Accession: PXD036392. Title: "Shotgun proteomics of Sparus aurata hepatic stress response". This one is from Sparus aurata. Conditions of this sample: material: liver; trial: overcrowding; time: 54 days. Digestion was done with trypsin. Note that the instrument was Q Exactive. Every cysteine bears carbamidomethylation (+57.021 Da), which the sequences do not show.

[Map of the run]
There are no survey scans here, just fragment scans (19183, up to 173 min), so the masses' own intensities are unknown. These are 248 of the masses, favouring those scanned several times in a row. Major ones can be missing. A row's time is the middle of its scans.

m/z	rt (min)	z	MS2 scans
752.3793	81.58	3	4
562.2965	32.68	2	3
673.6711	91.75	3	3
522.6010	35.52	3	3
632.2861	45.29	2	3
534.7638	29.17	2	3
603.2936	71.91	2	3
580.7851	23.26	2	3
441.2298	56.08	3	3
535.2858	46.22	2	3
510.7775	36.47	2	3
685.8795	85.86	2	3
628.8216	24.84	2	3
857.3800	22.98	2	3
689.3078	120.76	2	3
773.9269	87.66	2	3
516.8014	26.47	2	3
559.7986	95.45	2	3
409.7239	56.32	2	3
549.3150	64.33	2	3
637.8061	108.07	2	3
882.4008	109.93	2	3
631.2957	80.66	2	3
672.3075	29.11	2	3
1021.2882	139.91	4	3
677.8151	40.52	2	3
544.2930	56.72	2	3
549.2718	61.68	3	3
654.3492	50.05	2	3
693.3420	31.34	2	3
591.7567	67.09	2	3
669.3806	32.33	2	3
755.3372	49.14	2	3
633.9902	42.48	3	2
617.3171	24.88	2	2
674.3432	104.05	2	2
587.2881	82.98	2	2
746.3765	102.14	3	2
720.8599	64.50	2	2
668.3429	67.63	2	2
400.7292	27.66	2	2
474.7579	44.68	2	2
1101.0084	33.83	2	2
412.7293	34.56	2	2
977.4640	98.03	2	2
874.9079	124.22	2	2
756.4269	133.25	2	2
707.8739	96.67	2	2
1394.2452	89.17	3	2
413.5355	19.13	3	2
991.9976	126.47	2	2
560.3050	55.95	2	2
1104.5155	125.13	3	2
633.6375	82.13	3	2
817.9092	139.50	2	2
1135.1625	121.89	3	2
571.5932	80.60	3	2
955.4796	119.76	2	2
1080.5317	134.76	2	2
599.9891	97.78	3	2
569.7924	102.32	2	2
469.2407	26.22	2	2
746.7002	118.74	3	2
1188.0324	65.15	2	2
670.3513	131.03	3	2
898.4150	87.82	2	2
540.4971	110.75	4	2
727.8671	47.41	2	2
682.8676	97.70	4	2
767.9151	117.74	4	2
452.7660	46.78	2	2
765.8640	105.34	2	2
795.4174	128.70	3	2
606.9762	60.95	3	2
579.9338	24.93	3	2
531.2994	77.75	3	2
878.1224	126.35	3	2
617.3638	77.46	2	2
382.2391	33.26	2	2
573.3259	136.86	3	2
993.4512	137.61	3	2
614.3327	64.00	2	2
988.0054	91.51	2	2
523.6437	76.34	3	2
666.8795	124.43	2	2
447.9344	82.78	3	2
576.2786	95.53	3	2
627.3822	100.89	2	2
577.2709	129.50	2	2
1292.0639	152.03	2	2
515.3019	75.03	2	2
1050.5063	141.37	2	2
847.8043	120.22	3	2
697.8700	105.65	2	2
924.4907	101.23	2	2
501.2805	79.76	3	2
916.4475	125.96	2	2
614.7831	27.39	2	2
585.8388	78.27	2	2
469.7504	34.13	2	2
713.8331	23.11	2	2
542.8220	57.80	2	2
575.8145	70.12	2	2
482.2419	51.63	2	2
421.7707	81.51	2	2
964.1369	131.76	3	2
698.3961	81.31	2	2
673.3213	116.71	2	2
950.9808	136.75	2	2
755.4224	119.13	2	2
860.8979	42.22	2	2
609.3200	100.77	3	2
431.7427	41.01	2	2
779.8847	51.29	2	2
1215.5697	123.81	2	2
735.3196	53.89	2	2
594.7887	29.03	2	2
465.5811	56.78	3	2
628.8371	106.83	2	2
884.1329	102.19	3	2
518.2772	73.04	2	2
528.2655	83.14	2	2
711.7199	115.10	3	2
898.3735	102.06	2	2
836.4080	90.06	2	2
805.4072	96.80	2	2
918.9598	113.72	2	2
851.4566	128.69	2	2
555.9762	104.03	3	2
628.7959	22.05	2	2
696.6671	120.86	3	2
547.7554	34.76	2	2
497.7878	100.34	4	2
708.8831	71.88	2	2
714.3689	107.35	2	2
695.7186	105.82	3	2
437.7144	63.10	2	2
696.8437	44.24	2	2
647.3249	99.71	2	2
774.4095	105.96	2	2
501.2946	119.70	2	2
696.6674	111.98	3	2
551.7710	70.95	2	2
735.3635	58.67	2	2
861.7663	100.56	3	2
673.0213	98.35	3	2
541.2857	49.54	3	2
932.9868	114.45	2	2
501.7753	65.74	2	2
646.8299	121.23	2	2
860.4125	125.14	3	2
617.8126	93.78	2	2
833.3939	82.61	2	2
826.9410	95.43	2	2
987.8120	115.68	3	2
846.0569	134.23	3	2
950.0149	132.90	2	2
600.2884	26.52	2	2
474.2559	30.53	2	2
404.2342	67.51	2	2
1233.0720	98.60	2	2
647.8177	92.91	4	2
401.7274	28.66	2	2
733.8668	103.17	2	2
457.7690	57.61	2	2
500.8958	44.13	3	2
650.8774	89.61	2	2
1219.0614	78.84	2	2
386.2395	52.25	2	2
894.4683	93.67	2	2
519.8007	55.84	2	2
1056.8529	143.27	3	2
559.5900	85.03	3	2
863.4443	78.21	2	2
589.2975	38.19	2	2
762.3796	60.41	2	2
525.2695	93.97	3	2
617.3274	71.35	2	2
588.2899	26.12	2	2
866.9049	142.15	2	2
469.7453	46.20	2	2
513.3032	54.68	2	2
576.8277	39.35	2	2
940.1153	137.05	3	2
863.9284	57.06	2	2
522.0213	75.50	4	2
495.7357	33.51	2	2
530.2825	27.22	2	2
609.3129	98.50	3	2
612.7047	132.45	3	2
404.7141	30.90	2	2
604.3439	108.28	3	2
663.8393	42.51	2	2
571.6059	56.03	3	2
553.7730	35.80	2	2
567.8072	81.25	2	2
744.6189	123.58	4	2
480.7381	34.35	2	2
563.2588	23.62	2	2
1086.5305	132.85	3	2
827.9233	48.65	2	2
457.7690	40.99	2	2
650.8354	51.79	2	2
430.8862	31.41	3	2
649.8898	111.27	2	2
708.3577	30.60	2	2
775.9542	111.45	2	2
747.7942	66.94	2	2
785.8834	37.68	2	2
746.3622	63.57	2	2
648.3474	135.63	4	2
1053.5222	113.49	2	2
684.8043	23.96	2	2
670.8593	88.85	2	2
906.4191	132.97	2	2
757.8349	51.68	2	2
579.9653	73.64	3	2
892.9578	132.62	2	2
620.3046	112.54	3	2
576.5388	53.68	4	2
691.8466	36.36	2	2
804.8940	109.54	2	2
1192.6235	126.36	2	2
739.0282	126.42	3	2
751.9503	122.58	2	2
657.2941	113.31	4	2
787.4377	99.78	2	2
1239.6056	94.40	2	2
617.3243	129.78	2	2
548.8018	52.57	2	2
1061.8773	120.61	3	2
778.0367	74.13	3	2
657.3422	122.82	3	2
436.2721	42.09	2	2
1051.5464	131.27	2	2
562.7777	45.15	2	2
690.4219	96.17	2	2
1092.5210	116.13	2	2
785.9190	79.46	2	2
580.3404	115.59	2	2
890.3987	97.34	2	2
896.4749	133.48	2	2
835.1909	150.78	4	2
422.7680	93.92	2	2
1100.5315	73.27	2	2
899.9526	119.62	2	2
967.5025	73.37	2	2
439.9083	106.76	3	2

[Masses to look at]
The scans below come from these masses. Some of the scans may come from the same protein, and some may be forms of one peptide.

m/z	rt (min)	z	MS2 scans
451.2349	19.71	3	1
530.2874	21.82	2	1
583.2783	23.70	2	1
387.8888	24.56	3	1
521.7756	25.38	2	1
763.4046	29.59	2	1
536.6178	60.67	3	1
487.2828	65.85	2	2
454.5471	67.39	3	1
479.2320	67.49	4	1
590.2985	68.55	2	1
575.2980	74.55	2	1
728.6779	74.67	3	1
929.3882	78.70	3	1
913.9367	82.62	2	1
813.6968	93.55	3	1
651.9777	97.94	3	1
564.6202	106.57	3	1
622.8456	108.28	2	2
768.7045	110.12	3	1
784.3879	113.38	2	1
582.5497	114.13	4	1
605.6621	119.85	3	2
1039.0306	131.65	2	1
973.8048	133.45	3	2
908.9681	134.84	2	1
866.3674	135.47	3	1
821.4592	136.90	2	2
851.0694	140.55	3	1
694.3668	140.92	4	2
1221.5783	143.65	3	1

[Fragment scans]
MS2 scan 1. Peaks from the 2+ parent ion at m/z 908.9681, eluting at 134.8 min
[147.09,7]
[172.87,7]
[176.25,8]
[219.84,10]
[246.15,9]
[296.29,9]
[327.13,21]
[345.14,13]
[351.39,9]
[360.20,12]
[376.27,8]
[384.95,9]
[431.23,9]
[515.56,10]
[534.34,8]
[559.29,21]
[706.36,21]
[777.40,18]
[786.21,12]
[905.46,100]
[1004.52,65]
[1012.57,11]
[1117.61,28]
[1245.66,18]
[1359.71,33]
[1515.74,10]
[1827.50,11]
Fragment annotation:
mz,ion
360.20,y3 +GQR
431.23,y4 +A
559.29,y6 +GA
706.36,y7 +F
777.40,y8 +A
905.46,y10 +GA
1004.52,y11 +V
1117.61,y12 +L
1245.66,y13 +Q
1359.71,y14 +N
345.14,b3 +ENT
327.13,b3-18
Best match: ENTINQLVGAAFGAAGQR (prob. 50%) or ENTLNQLVGAAFGAAGQR (prob. 50%)
From: Methylmalonate-semialdehyde/malonate-semialdehyde dehydrogenase [acylating], mitochondrial (ALDH6A1, A0A671UE45)

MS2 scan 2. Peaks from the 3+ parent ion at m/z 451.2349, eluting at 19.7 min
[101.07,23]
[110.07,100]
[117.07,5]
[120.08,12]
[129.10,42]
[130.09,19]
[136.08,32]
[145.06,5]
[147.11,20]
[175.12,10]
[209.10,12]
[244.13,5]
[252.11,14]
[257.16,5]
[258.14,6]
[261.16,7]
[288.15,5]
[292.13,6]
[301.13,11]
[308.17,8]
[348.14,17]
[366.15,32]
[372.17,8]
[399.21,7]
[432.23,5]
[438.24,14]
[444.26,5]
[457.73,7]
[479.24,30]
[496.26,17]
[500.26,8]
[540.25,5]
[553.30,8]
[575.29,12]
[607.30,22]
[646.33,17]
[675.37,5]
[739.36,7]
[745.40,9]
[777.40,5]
Fragment annotation:
mz,ion
147.11,y1 +K
438.24,y3 +YQ
575.29,y4 +H
288.15,y4^2
646.33,y5 +A
745.40,y6 +V
252.11,b2 +HN
366.15,b3 +N
479.24,b4 +L
607.30,b5 +Q
777.40,b7 +VA
457.73,b8^2 +H
129.10,y1-18
130.09,y1-17
257.16,y2-18
258.14,y2-17
348.14,b3-18
209.10,int(AH)
292.13,int(YQ)
301.13,int(HY)
308.17,int(VAH)
372.17,int(AHY)
101.07,imm Q
110.07,imm H
136.08,imm Y
Best match: HNNLQVAHYQK (prob. 99%)
From: Hypoxia up-regulated protein 1 (HYOU1, A0A671VD86)

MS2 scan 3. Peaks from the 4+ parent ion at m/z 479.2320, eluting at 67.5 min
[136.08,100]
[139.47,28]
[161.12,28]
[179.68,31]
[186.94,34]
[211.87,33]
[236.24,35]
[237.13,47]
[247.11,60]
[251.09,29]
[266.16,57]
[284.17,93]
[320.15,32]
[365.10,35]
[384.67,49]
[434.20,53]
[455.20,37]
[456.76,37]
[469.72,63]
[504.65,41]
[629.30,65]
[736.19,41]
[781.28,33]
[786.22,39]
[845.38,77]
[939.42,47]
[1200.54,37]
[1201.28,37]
Fragment annotation:
mz,ion
284.17,y2 +HK
629.30,y5 +DMV
845.38,y7 +SE
266.16,y2-18
320.15,b5-18^2
384.67,b6-18^2
434.20,b7-18^2
939.42,b8-17
469.72,b8-18^2
237.13,int(VH)
136.08,imm Y
Best match: QYLDHEVALSEDMVHK (prob. 60%) or something else (prob. 40%)
From: Reticulon (rtn4a, A0A671YGD4), if the peptide is right

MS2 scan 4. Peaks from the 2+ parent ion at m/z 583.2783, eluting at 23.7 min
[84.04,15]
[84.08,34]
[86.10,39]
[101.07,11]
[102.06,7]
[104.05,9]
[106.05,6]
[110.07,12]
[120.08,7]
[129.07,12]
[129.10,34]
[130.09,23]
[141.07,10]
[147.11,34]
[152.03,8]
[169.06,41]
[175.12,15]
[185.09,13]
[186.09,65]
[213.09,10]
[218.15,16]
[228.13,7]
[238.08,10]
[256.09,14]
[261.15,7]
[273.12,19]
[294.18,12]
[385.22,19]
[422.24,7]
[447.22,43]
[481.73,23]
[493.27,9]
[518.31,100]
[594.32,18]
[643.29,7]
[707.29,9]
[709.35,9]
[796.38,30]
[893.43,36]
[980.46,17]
Fragment annotation:
mz,ion
147.11,y1 +K
294.18,y2 +F
422.24,y3 +Q
493.27,y4 +A
594.32,y5 +T
709.35,y6 +D
796.38,y7 +S
893.43,y8 +P
447.22,y8^2
980.46,y9 +S
186.09,b2 +GQ
273.12,b3 +S
129.10,y1-18
130.09,y1-17
481.73,y9-18^2
169.06,b2-17
256.09,b3-17
185.09,int(SP)
84.04,imm Q-17
84.08,imm K-17
101.07,imm Q
120.08,imm F
Best match: GQSPSDTAQFK (prob. 99%)
From: Uridylate-specific endoribonuclease (LOC115571931, A0A671VCX5)

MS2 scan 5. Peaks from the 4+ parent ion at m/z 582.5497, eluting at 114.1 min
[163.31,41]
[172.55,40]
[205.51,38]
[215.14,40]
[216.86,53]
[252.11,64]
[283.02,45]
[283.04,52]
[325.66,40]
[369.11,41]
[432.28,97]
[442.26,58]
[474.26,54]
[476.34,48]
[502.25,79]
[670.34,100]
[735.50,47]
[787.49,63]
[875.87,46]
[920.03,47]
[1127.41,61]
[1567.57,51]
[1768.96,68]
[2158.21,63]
Fragment annotation:
mz,ion
432.28,y4
787.49,y7 +ELL
252.11,b2 +HN
502.25,b4 +HL
670.34,b6 +PA
474.26,a4
Best match: HNHLPAPWSQADGEELLTLAK (prob. 90%)
From: E1 ubiquitin-activating enzyme (uba1, A0A671UQN0)

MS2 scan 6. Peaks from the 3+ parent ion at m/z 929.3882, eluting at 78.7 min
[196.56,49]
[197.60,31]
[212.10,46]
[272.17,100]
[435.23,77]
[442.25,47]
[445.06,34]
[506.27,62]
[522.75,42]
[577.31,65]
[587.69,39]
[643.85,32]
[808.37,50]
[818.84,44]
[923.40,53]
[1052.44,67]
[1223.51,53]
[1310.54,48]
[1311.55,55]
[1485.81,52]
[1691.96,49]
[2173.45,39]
Fragment annotation:
mz,ion
272.17,y2 +PR
435.23,y3 +Y
506.27,y4 +A
577.31,y5 +A
808.37,y7 +CA
923.40,y8 +D
1052.44,y9 +E
1223.51,y11 +GN
1310.54,y12 +S
212.10,int(PN)
1311.55,y12 M+1
Best match: LSEGYWNDGEPNNSGNEDCAAAYPR (prob. 90%)
From: C-type lectin domain family 4 member M-like (LOC115566269, A0A671U7I0)

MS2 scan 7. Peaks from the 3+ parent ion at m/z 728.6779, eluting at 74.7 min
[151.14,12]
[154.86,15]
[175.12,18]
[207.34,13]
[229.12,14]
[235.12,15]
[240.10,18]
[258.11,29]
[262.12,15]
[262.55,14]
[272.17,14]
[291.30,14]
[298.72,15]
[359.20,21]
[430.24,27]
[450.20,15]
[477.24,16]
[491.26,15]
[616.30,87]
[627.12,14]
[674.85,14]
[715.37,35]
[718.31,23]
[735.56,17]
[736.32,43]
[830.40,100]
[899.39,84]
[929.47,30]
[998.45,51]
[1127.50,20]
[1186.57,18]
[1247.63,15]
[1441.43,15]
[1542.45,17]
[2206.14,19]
Fragment annotation:
mz,ion
175.12,y1 +R
272.17,y2 +P
359.20,y3 +S
430.24,y4 +A
616.30,y6 +GE
715.37,y7 +V
830.40,y8 +D
929.47,y9 +V
1186.57,y11 +EQ
235.12,b2 +HP
736.32,b7
899.39,b8 +Y
450.20,b8^2
998.45,b9 +V
1127.50,b10 +E
718.31,b7-18
229.12,int(VE)
240.10,int(EQ-18)
258.11,int(EQ)
Best match: HPDADSLYVEQVDVGEASPR (prob. 99%)
From: Aminoacyl tRNA synthetase complex interacting multifunctional protein 1a (AIMP1, A0A671WZG6)

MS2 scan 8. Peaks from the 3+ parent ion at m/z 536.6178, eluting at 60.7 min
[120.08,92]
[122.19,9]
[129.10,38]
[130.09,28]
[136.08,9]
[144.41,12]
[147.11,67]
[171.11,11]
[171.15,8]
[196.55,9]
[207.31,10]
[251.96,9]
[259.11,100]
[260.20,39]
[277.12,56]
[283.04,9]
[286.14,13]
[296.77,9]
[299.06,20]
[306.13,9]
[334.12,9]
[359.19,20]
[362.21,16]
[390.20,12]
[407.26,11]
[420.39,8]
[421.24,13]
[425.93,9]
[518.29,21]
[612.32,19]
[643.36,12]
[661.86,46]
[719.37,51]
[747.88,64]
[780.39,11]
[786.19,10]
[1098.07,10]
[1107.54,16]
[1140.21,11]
Fragment annotation:
mz,ion
780.39,y6
612.32,y10^2
661.86,y11^2 +V
719.37,y12^2 +D
747.88,y13^2 +G
171.11,b2 +LG
286.14,b3 +D
1107.54,y9-17
136.08,imm Y
Best match: LGDVVSTRLYERAE (prob. 90%)
From: Cellular retinoic acid-binding protein 1 (H-FABP, M9P0N9)

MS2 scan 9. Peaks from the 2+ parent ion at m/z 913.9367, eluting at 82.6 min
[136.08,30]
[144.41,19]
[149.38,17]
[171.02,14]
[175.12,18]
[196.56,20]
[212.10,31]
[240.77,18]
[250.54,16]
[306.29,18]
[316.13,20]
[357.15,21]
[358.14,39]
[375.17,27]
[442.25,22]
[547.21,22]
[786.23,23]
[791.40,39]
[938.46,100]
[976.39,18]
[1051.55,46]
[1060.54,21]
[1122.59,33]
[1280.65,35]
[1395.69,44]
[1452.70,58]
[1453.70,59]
Fragment annotation:
mz,ion
175.12,y1 +R
791.40,y8
938.46,y9 +F
1051.55,y10 +I
1122.59,y11 +A
1280.65,y13 +GT
1395.69,y14 +N[Deamidated]
1452.70,y15 +G
212.10,b2 +NP
375.17,b3 +Y
547.21,b5 +GN[Deamidated]
357.15,b3-18
358.14,b3-17
136.08,imm Y
1453.70,y15 M+1
Best match: NPYGN[Deamidated]GTAIFTTNGATAR (prob. 98%)
From: Methylmalonate-semialdehyde/malonate-semialdehyde dehydrogenase [acylating], mitochondrial (ALDH6A1, A0A671UE45)

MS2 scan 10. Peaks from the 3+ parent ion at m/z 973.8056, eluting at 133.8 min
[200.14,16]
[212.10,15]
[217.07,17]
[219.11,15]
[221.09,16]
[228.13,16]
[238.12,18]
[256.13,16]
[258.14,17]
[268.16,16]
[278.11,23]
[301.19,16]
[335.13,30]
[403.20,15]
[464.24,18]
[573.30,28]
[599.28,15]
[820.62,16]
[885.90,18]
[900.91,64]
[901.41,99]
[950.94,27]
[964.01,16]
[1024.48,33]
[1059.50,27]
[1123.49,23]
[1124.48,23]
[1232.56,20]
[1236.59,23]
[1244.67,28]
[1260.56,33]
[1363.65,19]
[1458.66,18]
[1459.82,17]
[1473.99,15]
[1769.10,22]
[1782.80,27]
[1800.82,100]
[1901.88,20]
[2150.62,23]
Fragment annotation:
mz,ion
464.24,y4
1123.49,y10
1260.56,y11 +H
1800.82,y16
900.91,y16^2
1059.50,y19^2 +AFV
1236.59,y23^2
258.14,y2-18
1782.80,y16-18
599.28,b6-17
238.12,int(PAS-18)
256.13,int(PAS)
335.13,int(GYN)
573.30,int(PASVAF)
901.41,y16^2 M+1
Best match: IGYNPASVAFVPISGWHGDNMLETSEK (prob. 60%) or something else (prob. 40%)
From: Elongation factor 1-alpha (LOC115578802, A0A671YVJ2), if the peptide is right

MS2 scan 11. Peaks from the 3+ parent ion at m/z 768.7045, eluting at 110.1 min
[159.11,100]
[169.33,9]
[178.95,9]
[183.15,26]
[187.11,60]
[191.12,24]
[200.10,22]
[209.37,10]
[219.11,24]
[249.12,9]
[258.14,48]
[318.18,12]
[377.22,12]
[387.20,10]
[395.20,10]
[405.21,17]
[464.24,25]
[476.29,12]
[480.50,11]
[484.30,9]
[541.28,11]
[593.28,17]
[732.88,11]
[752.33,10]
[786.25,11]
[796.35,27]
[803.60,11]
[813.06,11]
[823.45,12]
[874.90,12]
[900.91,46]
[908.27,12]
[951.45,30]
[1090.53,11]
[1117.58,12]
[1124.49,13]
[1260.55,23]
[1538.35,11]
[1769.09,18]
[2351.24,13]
Fragment annotation:
mz,ion
464.24,y4
593.28,y5 +E
951.45,y8 +NML
1260.55,y11 +HGD
752.33,y13^2 +GW
900.91,y16^2 +PIS
187.11,b2 +SV
258.14,b3 +A
405.21,b4 +F
387.20,b4-18
159.11,a2
377.22,a4
191.12,int(AF-28)
219.11,int(AF)
318.18,int(VAF)
541.28,int(PISGW)
Best match: SVAFVPISGWHGDNMLETSEK (prob. 90%)
From: Elongation factor 1-alpha (LOC115578802, A0A671YVJ2)

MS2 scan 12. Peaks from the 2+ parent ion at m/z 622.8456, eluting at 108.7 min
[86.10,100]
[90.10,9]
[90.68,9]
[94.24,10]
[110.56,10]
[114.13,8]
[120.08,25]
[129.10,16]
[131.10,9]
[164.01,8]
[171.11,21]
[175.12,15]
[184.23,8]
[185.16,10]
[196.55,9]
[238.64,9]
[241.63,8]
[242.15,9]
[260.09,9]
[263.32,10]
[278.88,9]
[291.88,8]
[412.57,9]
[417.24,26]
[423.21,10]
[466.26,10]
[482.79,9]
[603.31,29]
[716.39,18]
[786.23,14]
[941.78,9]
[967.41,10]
Fragment annotation:
mz,ion
175.12,y1 +R
417.24,y3 +IE
603.31,y5 +AD
716.39,y6 +L
171.11,b2 +LG
242.15,b3 +A
86.10,imm L/I
Best match: LGASSLLADIER (prob. 99%)
From: Deoxyribose-phosphate aldolase (DERA, A0A671TPJ9)

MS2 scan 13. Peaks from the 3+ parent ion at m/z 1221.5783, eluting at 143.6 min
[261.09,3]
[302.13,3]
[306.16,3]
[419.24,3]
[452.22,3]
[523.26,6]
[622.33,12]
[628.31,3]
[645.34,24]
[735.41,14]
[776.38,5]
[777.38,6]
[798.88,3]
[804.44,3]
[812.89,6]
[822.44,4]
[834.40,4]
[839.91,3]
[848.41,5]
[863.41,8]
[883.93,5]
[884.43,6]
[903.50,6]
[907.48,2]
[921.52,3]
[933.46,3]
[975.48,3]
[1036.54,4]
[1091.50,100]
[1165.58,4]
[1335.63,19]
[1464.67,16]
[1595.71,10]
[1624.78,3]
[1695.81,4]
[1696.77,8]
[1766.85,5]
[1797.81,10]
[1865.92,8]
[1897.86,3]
Fragment annotation:
mz,ion
306.16,y2 +MR
419.24,y3 +I
645.34,y5 +PE
776.38,y6 +M
863.41,y7 +S
1091.50,y9 +PM
1335.63,y11 +IM
1464.67,y12 +E
1595.71,y13 +M
1696.77,y14 +T
1797.81,y15 +T
452.22,b4
523.26,b5 +A
622.33,b6 +V
735.41,b7 +L
822.44,b8 +S
921.52,b9 +V
1036.54,b10 +D
1165.58,b11 +E
777.38,b15^2
1624.78,b16 +A
812.89,b16^2
1695.81,b17 +A
848.41,b17^2
1766.85,b18 +A
883.93,b18^2
1865.92,b19 +V
933.46,b19^2
628.31,y5-17
804.44,b8-18
903.50,b9-18
975.48,b20-17^2
261.09,int(ME)
302.13,int(SVD)
884.43,b18^2 M+1
Best match: VSHQAVLSVDETGTEAAAVTTMEIMPMSMPEIMR (prob. 99%)
From: Serpin peptidase inhibitor, clade A (alpha-1 antiproteinase, antitrypsin), member 1 (SERPINA4, A0A671VHN9)

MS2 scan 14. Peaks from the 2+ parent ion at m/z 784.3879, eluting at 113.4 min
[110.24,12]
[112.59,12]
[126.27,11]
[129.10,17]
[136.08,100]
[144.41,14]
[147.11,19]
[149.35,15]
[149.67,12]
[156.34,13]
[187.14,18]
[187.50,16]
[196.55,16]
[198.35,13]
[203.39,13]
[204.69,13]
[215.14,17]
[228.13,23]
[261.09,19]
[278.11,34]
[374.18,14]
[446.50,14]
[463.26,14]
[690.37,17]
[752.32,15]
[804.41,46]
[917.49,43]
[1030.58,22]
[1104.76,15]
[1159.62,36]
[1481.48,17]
Fragment annotation:
mz,ion
147.11,y1 +K
690.37,y6
804.41,y7 +N
917.49,y8 +I
1030.58,y9 +I
1159.62,y10 +E
278.11,b3 +GGY
129.10,y1-18
228.13,int(IN)
261.09,int(ME)
374.18,int(MEI)
136.08,imm Y
Best match: GGYMEIINLDSEVK (prob. 99%)
From: alanine transaminase (Q6K0C2)

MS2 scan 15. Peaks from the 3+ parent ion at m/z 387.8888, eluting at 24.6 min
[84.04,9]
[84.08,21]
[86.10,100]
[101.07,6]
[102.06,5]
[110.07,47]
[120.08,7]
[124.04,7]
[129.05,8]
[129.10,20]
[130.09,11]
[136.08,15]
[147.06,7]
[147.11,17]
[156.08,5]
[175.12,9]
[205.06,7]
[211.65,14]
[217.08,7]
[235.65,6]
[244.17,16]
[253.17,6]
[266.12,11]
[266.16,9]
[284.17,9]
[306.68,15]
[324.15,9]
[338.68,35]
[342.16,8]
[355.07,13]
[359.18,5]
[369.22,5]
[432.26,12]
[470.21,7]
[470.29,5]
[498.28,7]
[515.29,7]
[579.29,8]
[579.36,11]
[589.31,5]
Fragment annotation:
mz,ion
147.11,y1 +K
284.17,y2 +H
579.36,y5 +PVV
129.10,y1-18
130.09,y1-17
266.16,y2-18
342.16,int(GFH)
470.21,int(GFHQ)
84.04,imm Q-17
84.08,imm K-17
86.10,imm L/I
101.07,imm Q
110.07,imm H
120.08,imm F
Best match: IGFHQPVVHK (prob. 90%)
From: thiopurine S-methyltransferase (LOC115578729, A0A671VXK9)

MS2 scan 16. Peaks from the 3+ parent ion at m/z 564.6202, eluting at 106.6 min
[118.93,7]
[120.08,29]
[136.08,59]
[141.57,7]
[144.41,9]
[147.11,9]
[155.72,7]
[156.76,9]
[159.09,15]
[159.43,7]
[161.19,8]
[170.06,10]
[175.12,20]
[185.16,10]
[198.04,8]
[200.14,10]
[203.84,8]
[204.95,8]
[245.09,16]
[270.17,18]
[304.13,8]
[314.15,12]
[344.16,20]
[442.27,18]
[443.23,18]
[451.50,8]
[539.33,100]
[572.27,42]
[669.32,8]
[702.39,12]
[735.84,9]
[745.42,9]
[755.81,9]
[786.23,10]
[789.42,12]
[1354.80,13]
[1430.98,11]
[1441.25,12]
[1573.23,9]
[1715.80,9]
Fragment annotation:
mz,ion
175.12,y1 +R
442.27,y4 +PLG
539.33,y5 +P
270.17,y5^2
702.39,y6 +Y
789.42,y7 +S
245.09,b2 +PM[Oxidation]
344.16,b3 +V
443.23,b4 +V
572.27,b5 +E
669.32,b6 +P
120.08,imm F
136.08,imm Y
Best match: PM[Oxidation]VVEPFSSYPPLGR (prob. 75%) or P[Oxidation]MVVEPFSSYPPLGR (prob. 25%)
From: Elongation factor 1-alpha (LOC115578802, A0A671YVJ2)

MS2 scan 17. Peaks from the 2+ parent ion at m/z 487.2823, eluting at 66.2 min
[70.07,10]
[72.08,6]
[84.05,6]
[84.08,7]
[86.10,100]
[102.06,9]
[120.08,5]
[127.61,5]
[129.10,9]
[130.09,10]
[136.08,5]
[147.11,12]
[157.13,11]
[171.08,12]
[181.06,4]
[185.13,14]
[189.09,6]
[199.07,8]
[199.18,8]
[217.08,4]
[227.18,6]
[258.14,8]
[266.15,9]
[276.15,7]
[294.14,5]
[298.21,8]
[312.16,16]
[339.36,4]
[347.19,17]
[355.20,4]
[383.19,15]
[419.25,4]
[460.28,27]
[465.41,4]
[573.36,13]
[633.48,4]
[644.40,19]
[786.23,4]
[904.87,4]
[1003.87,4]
Fragment annotation:
mz,ion
147.11,y1 +K
276.15,y2 +E
347.19,y3 +A
460.28,y4 +L
573.36,y5 +I
644.40,y6 +A
217.08,b2 +ES
129.10,y1-18
130.09,y1-17
258.14,y2-18
199.07,b2-18
312.16,b3-18
383.19,b4-18
102.06,a1
189.09,a2
157.13,int(LA-28)
185.13,int(LA)
199.18,int(IL-28)
227.18,int(IL)
298.21,int(LAI)
84.05,imm E-18
84.08,imm K-17
86.10,imm L/I
Best match: ESLAILAEK (prob. 99%)
From: Alanine--glyoxylate aminotransferase (AGXT, A0A671UVS9)

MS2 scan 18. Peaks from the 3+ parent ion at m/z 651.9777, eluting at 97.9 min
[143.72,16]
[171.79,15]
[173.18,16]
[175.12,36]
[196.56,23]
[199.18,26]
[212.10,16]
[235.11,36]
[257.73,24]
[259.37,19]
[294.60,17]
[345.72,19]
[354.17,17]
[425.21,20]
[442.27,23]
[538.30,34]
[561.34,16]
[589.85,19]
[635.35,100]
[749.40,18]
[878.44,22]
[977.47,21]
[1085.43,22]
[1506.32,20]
Fragment annotation:
mz,ion
175.12,y1 +R
425.21,y3 +YS
538.30,y4 +L
635.35,y5 +P
749.40,y6 +N
878.44,y7 +E
442.27,b4
199.18,a2
977.47,parent^2
212.10,int(NP)
Best match: LISQEDFGADENPLYSR (prob. 90%)
From: C-type lectin domain family 4 member M-like (LOC115566269, A0A671U7I0)

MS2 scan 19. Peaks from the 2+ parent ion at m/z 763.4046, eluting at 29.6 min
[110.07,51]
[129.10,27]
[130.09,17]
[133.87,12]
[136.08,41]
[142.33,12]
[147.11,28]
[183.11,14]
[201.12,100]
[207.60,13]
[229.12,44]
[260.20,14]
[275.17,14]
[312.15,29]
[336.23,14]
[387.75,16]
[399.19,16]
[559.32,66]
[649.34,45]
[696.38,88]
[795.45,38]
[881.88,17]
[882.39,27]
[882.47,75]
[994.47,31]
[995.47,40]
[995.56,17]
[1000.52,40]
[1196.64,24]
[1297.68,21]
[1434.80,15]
Fragment annotation:
mz,ion
147.11,y1 +K
260.20,y2 +I
559.32,y5 +GQN
696.38,y6 +H
795.45,y7 +V
882.47,y8 +S
995.56,y9 +L
1196.64,y11 +SN
1297.68,y12 +T
649.34,y12^2
229.12,b2 +EV
129.10,y1-18
130.09,y1-17
312.15,b3-18
399.19,b4-18
201.12,a2
110.07,imm H
Best match: EVTSNLSVHGQNIK (prob. 99%)
From: Si:dkey-28n18.9 (si:dkey-28n18.9, A0A671Y5N0)

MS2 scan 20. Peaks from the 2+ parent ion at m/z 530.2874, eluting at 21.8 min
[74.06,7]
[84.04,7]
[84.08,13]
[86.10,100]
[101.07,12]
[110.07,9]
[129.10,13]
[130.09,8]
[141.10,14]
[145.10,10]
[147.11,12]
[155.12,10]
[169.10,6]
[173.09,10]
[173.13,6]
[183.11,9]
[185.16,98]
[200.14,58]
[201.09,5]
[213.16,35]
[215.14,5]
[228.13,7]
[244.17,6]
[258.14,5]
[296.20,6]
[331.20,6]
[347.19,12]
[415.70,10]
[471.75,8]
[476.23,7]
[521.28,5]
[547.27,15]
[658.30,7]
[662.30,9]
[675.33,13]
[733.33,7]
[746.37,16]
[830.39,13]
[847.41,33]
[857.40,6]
Fragment annotation:
mz,ion
147.11,y1 +K
347.19,y3 +AE
476.23,y4 +E
547.27,y5 +A
675.33,y6 +Q
746.37,y7 +A
847.41,y8 +T
213.16,b2 +VL
129.10,y1-18
130.09,y1-17
258.14,y2-18
658.30,y6-17
830.39,y8-17
415.70,y8-17^2
471.75,y9-18^2
296.20,b3-18
185.16,a2
521.28,parent-18^2
145.10,int(TA-28)
173.09,int(TA)
201.09,int(AE)
215.14,int(LT)
74.06,imm T
84.04,imm E-18
84.08,imm K-17
86.10,imm L/I
101.07,imm Q
Best match: VLTAQAEAEK (prob. 99%)
From: Flotillin (FLOT2, A0A671YIX3)

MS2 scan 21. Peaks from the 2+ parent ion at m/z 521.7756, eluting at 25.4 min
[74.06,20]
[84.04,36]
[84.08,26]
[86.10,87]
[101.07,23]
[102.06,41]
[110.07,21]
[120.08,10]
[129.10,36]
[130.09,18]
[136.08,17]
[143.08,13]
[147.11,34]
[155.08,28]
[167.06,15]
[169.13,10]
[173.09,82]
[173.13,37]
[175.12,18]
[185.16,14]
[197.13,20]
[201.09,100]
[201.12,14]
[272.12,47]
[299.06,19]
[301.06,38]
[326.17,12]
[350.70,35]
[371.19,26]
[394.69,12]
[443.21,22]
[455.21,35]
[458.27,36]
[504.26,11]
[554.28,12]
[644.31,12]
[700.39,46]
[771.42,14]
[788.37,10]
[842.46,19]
Fragment annotation:
mz,ion
147.11,y1 +K
504.26,y4 +EEV
700.39,y6 +PV
350.70,y6^2
771.42,y7 +A
842.46,y8 +A
201.09,b2 +AE
272.12,b3 +A
129.10,y1-18
130.09,y1-17
173.09,a2
326.17,int(PVE)
455.21,int(PVEE)
554.28,int(PVEEV)
84.04,imm E-18
84.08,imm K-17
102.06,imm E
Best match: AEAAPVEEVK (prob. 99%)
From: OCIA domain containing 2 (OCIAD2, A0A671YB54)

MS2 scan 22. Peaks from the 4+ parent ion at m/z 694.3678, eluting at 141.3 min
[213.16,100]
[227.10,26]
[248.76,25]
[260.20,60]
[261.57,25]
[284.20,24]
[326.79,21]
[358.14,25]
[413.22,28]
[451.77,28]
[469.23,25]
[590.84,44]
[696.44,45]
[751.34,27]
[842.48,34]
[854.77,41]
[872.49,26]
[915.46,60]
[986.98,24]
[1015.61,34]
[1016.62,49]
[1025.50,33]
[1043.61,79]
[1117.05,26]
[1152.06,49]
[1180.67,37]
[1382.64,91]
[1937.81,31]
Fragment annotation:
mz,ion
260.20,y2 +IK
1025.50,y8
1382.64,y11 +PEM
854.77,y23^3
213.16,b2 +VL
284.20,b3 +A
751.34,y12-18^2
358.14,int(PEM)
Best match: VLAAGGRPIIGHLHPEMYEIMNDIK (prob. 60%) or something else (prob. 40%)
From: Alanine--glyoxylate aminotransferase (AGXT, A0A671UVS9), if the peptide is right

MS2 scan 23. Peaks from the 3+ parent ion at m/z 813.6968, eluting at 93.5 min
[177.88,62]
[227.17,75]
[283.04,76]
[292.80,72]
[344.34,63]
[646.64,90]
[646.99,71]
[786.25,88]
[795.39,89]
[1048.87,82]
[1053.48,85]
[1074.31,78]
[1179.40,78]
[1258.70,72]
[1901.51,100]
Fragment annotation:
mz,ion
795.39,y7
1053.48,y9 +EE
227.17,b2 +LL
Best match: LLEQWEEDDDIEEGDLPEHK (prob. 60%) or something else (prob. 40%)
From: LRP chaperone MESD (MESD, A0A671TQ82), if the peptide is right

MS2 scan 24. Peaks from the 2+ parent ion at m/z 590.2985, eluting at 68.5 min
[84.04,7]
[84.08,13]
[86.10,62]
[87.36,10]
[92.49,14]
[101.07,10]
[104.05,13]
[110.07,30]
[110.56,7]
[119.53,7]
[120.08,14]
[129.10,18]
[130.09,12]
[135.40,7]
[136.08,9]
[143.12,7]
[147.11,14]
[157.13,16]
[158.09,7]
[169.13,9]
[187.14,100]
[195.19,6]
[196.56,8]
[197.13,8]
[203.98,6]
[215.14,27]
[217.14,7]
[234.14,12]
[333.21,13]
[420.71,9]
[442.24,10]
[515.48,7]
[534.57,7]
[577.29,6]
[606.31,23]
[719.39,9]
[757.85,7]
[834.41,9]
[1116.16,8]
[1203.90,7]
Fragment annotation:
mz,ion
147.11,y1 +K
234.14,y2 +S
333.21,y3 +V
606.31,y6 +SGE
719.39,y7 +I
834.41,y8 +D
215.14,b2 +TL
129.10,y1-18
130.09,y1-17
197.13,b2-18
187.14,a2
84.04,imm E-18
84.08,imm K-17
86.10,imm L/I
104.05,imm M
Best match: TLMDISGEVSK (prob. 99%)
From: C-type lectin domain family 4 member M-like (LOC115566269, A0A671U7I0)

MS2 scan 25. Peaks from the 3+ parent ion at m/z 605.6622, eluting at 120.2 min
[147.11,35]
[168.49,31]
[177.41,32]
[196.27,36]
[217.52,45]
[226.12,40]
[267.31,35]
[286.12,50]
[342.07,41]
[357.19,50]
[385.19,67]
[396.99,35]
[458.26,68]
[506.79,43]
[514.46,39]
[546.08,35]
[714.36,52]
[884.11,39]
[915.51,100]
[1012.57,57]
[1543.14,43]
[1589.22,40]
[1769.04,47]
Fragment annotation:
mz,ion
147.11,y1 +K
915.51,y8
458.26,y8^2
1012.57,y9 +P
506.79,y9^2
286.12,b3 +PGM
385.19,b4 +V
714.36,b7-18
357.19,a4
226.12,int(PQ)
Best match: PGMVVTFAPPQLTTEVK (prob. 90%)
From: Elongation factor 1-alpha (LOC115578802, A0A671YVJ2)

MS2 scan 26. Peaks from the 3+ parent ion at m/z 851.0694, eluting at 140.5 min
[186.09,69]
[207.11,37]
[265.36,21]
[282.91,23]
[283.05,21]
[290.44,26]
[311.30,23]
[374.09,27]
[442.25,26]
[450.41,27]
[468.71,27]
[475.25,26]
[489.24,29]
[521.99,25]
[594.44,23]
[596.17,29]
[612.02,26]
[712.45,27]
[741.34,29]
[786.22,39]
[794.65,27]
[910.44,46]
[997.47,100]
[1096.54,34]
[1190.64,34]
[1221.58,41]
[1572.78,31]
Fragment annotation:
mz,ion
910.44,y8
997.47,y9 +S
1096.54,y10 +V
186.09,b2 +NA
Best match: NADGAWEVHGIASFVSGLGCNYVK (prob. 60%) or something else (prob. 40%)
From: Elastase 3 like (ela3l, A0A671XWU4), if the peptide is right

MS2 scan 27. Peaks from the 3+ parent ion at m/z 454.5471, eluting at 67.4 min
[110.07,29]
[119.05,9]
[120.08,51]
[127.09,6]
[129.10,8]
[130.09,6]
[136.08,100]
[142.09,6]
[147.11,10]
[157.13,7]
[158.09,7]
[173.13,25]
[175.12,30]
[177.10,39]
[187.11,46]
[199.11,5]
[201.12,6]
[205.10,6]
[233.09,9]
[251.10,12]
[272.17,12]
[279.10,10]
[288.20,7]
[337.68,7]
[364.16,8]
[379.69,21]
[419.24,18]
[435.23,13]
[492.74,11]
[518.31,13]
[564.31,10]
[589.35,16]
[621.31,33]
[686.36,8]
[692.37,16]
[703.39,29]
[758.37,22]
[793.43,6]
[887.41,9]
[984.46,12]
Fragment annotation:
mz,ion
175.12,y1 +R
272.17,y2 +P
435.23,y3 +Y
621.31,y4 +W
758.37,y5 +H
379.69,y5^2
887.41,y6 +E
984.46,y7 +P
492.74,y7^2
279.10,b2 +YD
158.09,y1-17
251.10,a2
364.16,int(PEH)
110.07,imm H
136.08,imm Y
Best match: YDVPEHWYPR (prob. 99%)
From: glutathione transferase (gstt2, A0A671U3S8)

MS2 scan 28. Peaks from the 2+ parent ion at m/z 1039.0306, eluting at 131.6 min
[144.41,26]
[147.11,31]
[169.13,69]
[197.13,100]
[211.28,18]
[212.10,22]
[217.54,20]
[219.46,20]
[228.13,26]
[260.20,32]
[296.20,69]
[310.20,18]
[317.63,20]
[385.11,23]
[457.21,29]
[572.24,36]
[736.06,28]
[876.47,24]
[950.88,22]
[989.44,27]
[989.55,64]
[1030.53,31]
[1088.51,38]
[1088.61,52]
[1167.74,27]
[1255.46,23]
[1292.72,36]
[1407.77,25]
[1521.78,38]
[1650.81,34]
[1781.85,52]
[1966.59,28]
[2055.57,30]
Fragment annotation:
mz,ion
147.11,y1 +K
260.20,y2 +L
876.47,y8
989.55,y9 +L
1088.61,y10 +V
1292.72,y12 +GF
1521.78,y14 +DN
1650.81,y15 +E
1781.85,y16 +M
197.13,b2 +VP
296.20,b3 +V
989.44,b9
1088.51,b10 +V
169.13,a2
1030.53,parent-17^2
457.21,int(PVME)
572.24,int(PVMED)
Best match: VPVMEDNGFVLTESDAILK (prob. 99%)
From: glutathione transferase (gstt2, A0A671U3S8)

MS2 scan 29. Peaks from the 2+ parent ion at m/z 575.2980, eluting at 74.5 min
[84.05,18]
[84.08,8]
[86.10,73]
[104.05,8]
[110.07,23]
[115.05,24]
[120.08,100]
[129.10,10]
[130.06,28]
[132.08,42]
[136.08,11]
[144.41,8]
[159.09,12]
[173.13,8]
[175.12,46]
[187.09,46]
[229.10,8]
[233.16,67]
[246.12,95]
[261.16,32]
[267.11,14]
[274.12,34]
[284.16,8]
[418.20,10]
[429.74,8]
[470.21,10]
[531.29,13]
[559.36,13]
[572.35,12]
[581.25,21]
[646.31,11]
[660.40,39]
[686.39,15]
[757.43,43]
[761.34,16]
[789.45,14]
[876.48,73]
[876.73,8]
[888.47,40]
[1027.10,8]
Fragment annotation:
mz,ion
175.12,y1 +R
559.36,y5
660.40,y6 +T
789.45,y7 +E
876.48,y8 +S
274.12,b2 +SW
429.74,y8-18^2
246.12,a2
84.05,imm E-18
86.10,imm L/I
159.09,imm W
Best match: SWSETSILAR (prob. 99%)
From: Methylmalonate-semialdehyde/malonate-semialdehyde dehydrogenase [acylating], mitochondrial (ALDH6A1, A0A671UE45)

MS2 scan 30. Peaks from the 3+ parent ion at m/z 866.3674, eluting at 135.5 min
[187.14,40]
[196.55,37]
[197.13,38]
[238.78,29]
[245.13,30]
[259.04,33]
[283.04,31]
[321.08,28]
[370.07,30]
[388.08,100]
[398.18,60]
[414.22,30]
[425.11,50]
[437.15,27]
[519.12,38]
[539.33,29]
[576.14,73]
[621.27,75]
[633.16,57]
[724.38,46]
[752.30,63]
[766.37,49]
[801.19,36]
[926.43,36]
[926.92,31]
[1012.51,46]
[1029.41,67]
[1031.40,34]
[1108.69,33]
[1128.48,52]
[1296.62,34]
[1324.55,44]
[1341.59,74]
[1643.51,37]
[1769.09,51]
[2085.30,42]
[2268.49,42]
Fragment annotation: no ion series assigned
Best match: no reliable match

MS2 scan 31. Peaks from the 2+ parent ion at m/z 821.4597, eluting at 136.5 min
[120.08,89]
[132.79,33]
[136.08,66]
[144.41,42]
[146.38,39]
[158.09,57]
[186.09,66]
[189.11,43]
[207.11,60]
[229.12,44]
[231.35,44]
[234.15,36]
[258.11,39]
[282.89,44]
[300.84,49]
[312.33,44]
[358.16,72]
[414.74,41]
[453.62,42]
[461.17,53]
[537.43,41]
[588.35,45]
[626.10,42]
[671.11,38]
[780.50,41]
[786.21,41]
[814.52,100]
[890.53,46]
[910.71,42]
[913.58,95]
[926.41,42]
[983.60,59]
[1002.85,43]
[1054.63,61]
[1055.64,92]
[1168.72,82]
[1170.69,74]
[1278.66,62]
Fragment annotation:
mz,ion
588.35,y6
814.52,y8 +IL
913.58,y9 +V
1170.69,y11 +EQ
229.12,b2 +LD
358.16,b3 +E
158.09,y1-17
Best match: LDEIEQVILVGGSIR selected as M+1 (prob. 75%) or something else (prob. 25%)
From: Hypoxia up-regulated protein 1 (HYOU1, A0A671VD86), if the peptide is right

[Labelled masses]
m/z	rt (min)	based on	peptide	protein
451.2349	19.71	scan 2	HNNLQVAHYQK	HYOU1
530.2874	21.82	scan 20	VLTAQAEAEK	FLOT2
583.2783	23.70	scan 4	GQSPSDTAQFK	Uridylate-specific endoribonuclease (A0A671VCX5)
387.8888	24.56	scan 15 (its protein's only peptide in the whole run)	IGFHQPVVHK	thiopurine S-methyltransferase (A0A671VXK9) (rests on one peptide)
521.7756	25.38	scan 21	AEAAPVEEVK	OCIAD2
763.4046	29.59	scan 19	EVTSNLSVHGQNIK	si:dkey-28n18.9
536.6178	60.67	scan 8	LGDVVSTRLYERAE	H-FABP
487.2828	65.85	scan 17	ESLAILAEK	AGXT
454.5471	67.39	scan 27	YDVPEHWYPR	gstt2
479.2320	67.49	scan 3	QYLDHEVALSEDMVHK (uncertain)	rtn4a, if the peptide is right
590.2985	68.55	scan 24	TLMDISGEVSK	C-type lectin domain family 4 member M-like (A0A671U7I0)
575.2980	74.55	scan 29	SWSETSILAR	ALDH6A1
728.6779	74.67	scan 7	HPDADSLYVEQVDVGEASPR	AIMP1
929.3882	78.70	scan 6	LSEGYWNDGEPNNSGNEDCAAAYPR	C-type lectin domain family 4 member M-like (A0A671U7I0)
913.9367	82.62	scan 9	NPYGN[Deamidated]GTAIFTTNGATAR	ALDH6A1
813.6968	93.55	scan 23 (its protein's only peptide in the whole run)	LLEQWEEDDDIEEGDLPEHK (uncertain)	MESD, if the peptide is right (rests on one peptide)
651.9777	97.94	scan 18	LISQEDFGADENPLYSR	C-type lectin domain family 4 member M-like (A0A671U7I0)
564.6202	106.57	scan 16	PM[Oxidation]VVEPFSSYPPLGR (site uncertain)	Elongation factor 1-alpha (A0A671YVJ2)
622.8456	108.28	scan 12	LGASSLLADIER	DERA
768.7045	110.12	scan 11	SVAFVPISGWHGDNMLETSEK	Elongation factor 1-alpha (A0A671YVJ2)
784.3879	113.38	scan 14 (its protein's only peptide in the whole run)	GGYMEIINLDSEVK	alanine transaminase (Q6K0C2) (rests on one peptide)
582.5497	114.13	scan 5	HNHLPAPWSQADGEELLTLAK	uba1
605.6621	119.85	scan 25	PGMVVTFAPPQLTTEVK	Elongation factor 1-alpha (A0A671YVJ2)
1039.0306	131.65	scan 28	VPVMEDNGFVLTESDAILK	gstt2
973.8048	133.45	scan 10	IGYNPASVAFVPISGWHGDNMLETSEK (uncertain)	Elongation factor 1-alpha (A0A671YVJ2), if the peptide is right
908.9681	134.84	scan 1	ENTINQLVGAAFGAAGQR (I or L uncertain)	ALDH6A1
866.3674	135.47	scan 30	unassigned	-
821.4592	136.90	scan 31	LDEIEQVILVGGSIR selected as M+1 (uncertain)	HYOU1, if the peptide is right
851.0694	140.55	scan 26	NADGAWEVHGIASFVSGLGCNYVK (uncertain)	ela3l, if the peptide is right
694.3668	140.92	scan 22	VLAAGGRPIIGHLHPEMYEIMNDIK (uncertain)	AGXT, if the peptide is right
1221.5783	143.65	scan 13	VSHQAVLSVDETGTEAAAVTTMEIMPMSMPEIMR	SERPINA4

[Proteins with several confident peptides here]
- Scans 1, 9 and 29: 3 peptides of Methylmalonate-semialdehyde/malonate-semialdehyde dehydrogenase [acylating], mitochondrial (ALDH6A1, A0A671UE45). These scans cover residues 82-91, 289-306 and 431-448 of its 525 residues.
- Scans 6, 18 and 24: 3 peptides of C-type lectin domain family 4 member M-like (LOC115566269, A0A671U7I0). These scans cover residues 18-34, 88-98 and 260-284 of its 312 residues.
- Scans 11, 16 and 25: 3 peptides of Elongation factor 1-alpha (LOC115578802, A0A671YVJ2). These scans cover residues 187-207, 274-290 and 409-423 of its 462 residues. Scan 10 may belong here too.
- Scans 27 and 28: 2 peptides of glutathione transferase (gstt2, A0A671U3S8). These scans cover residues 101-119 and 125-134 of its 271 residues.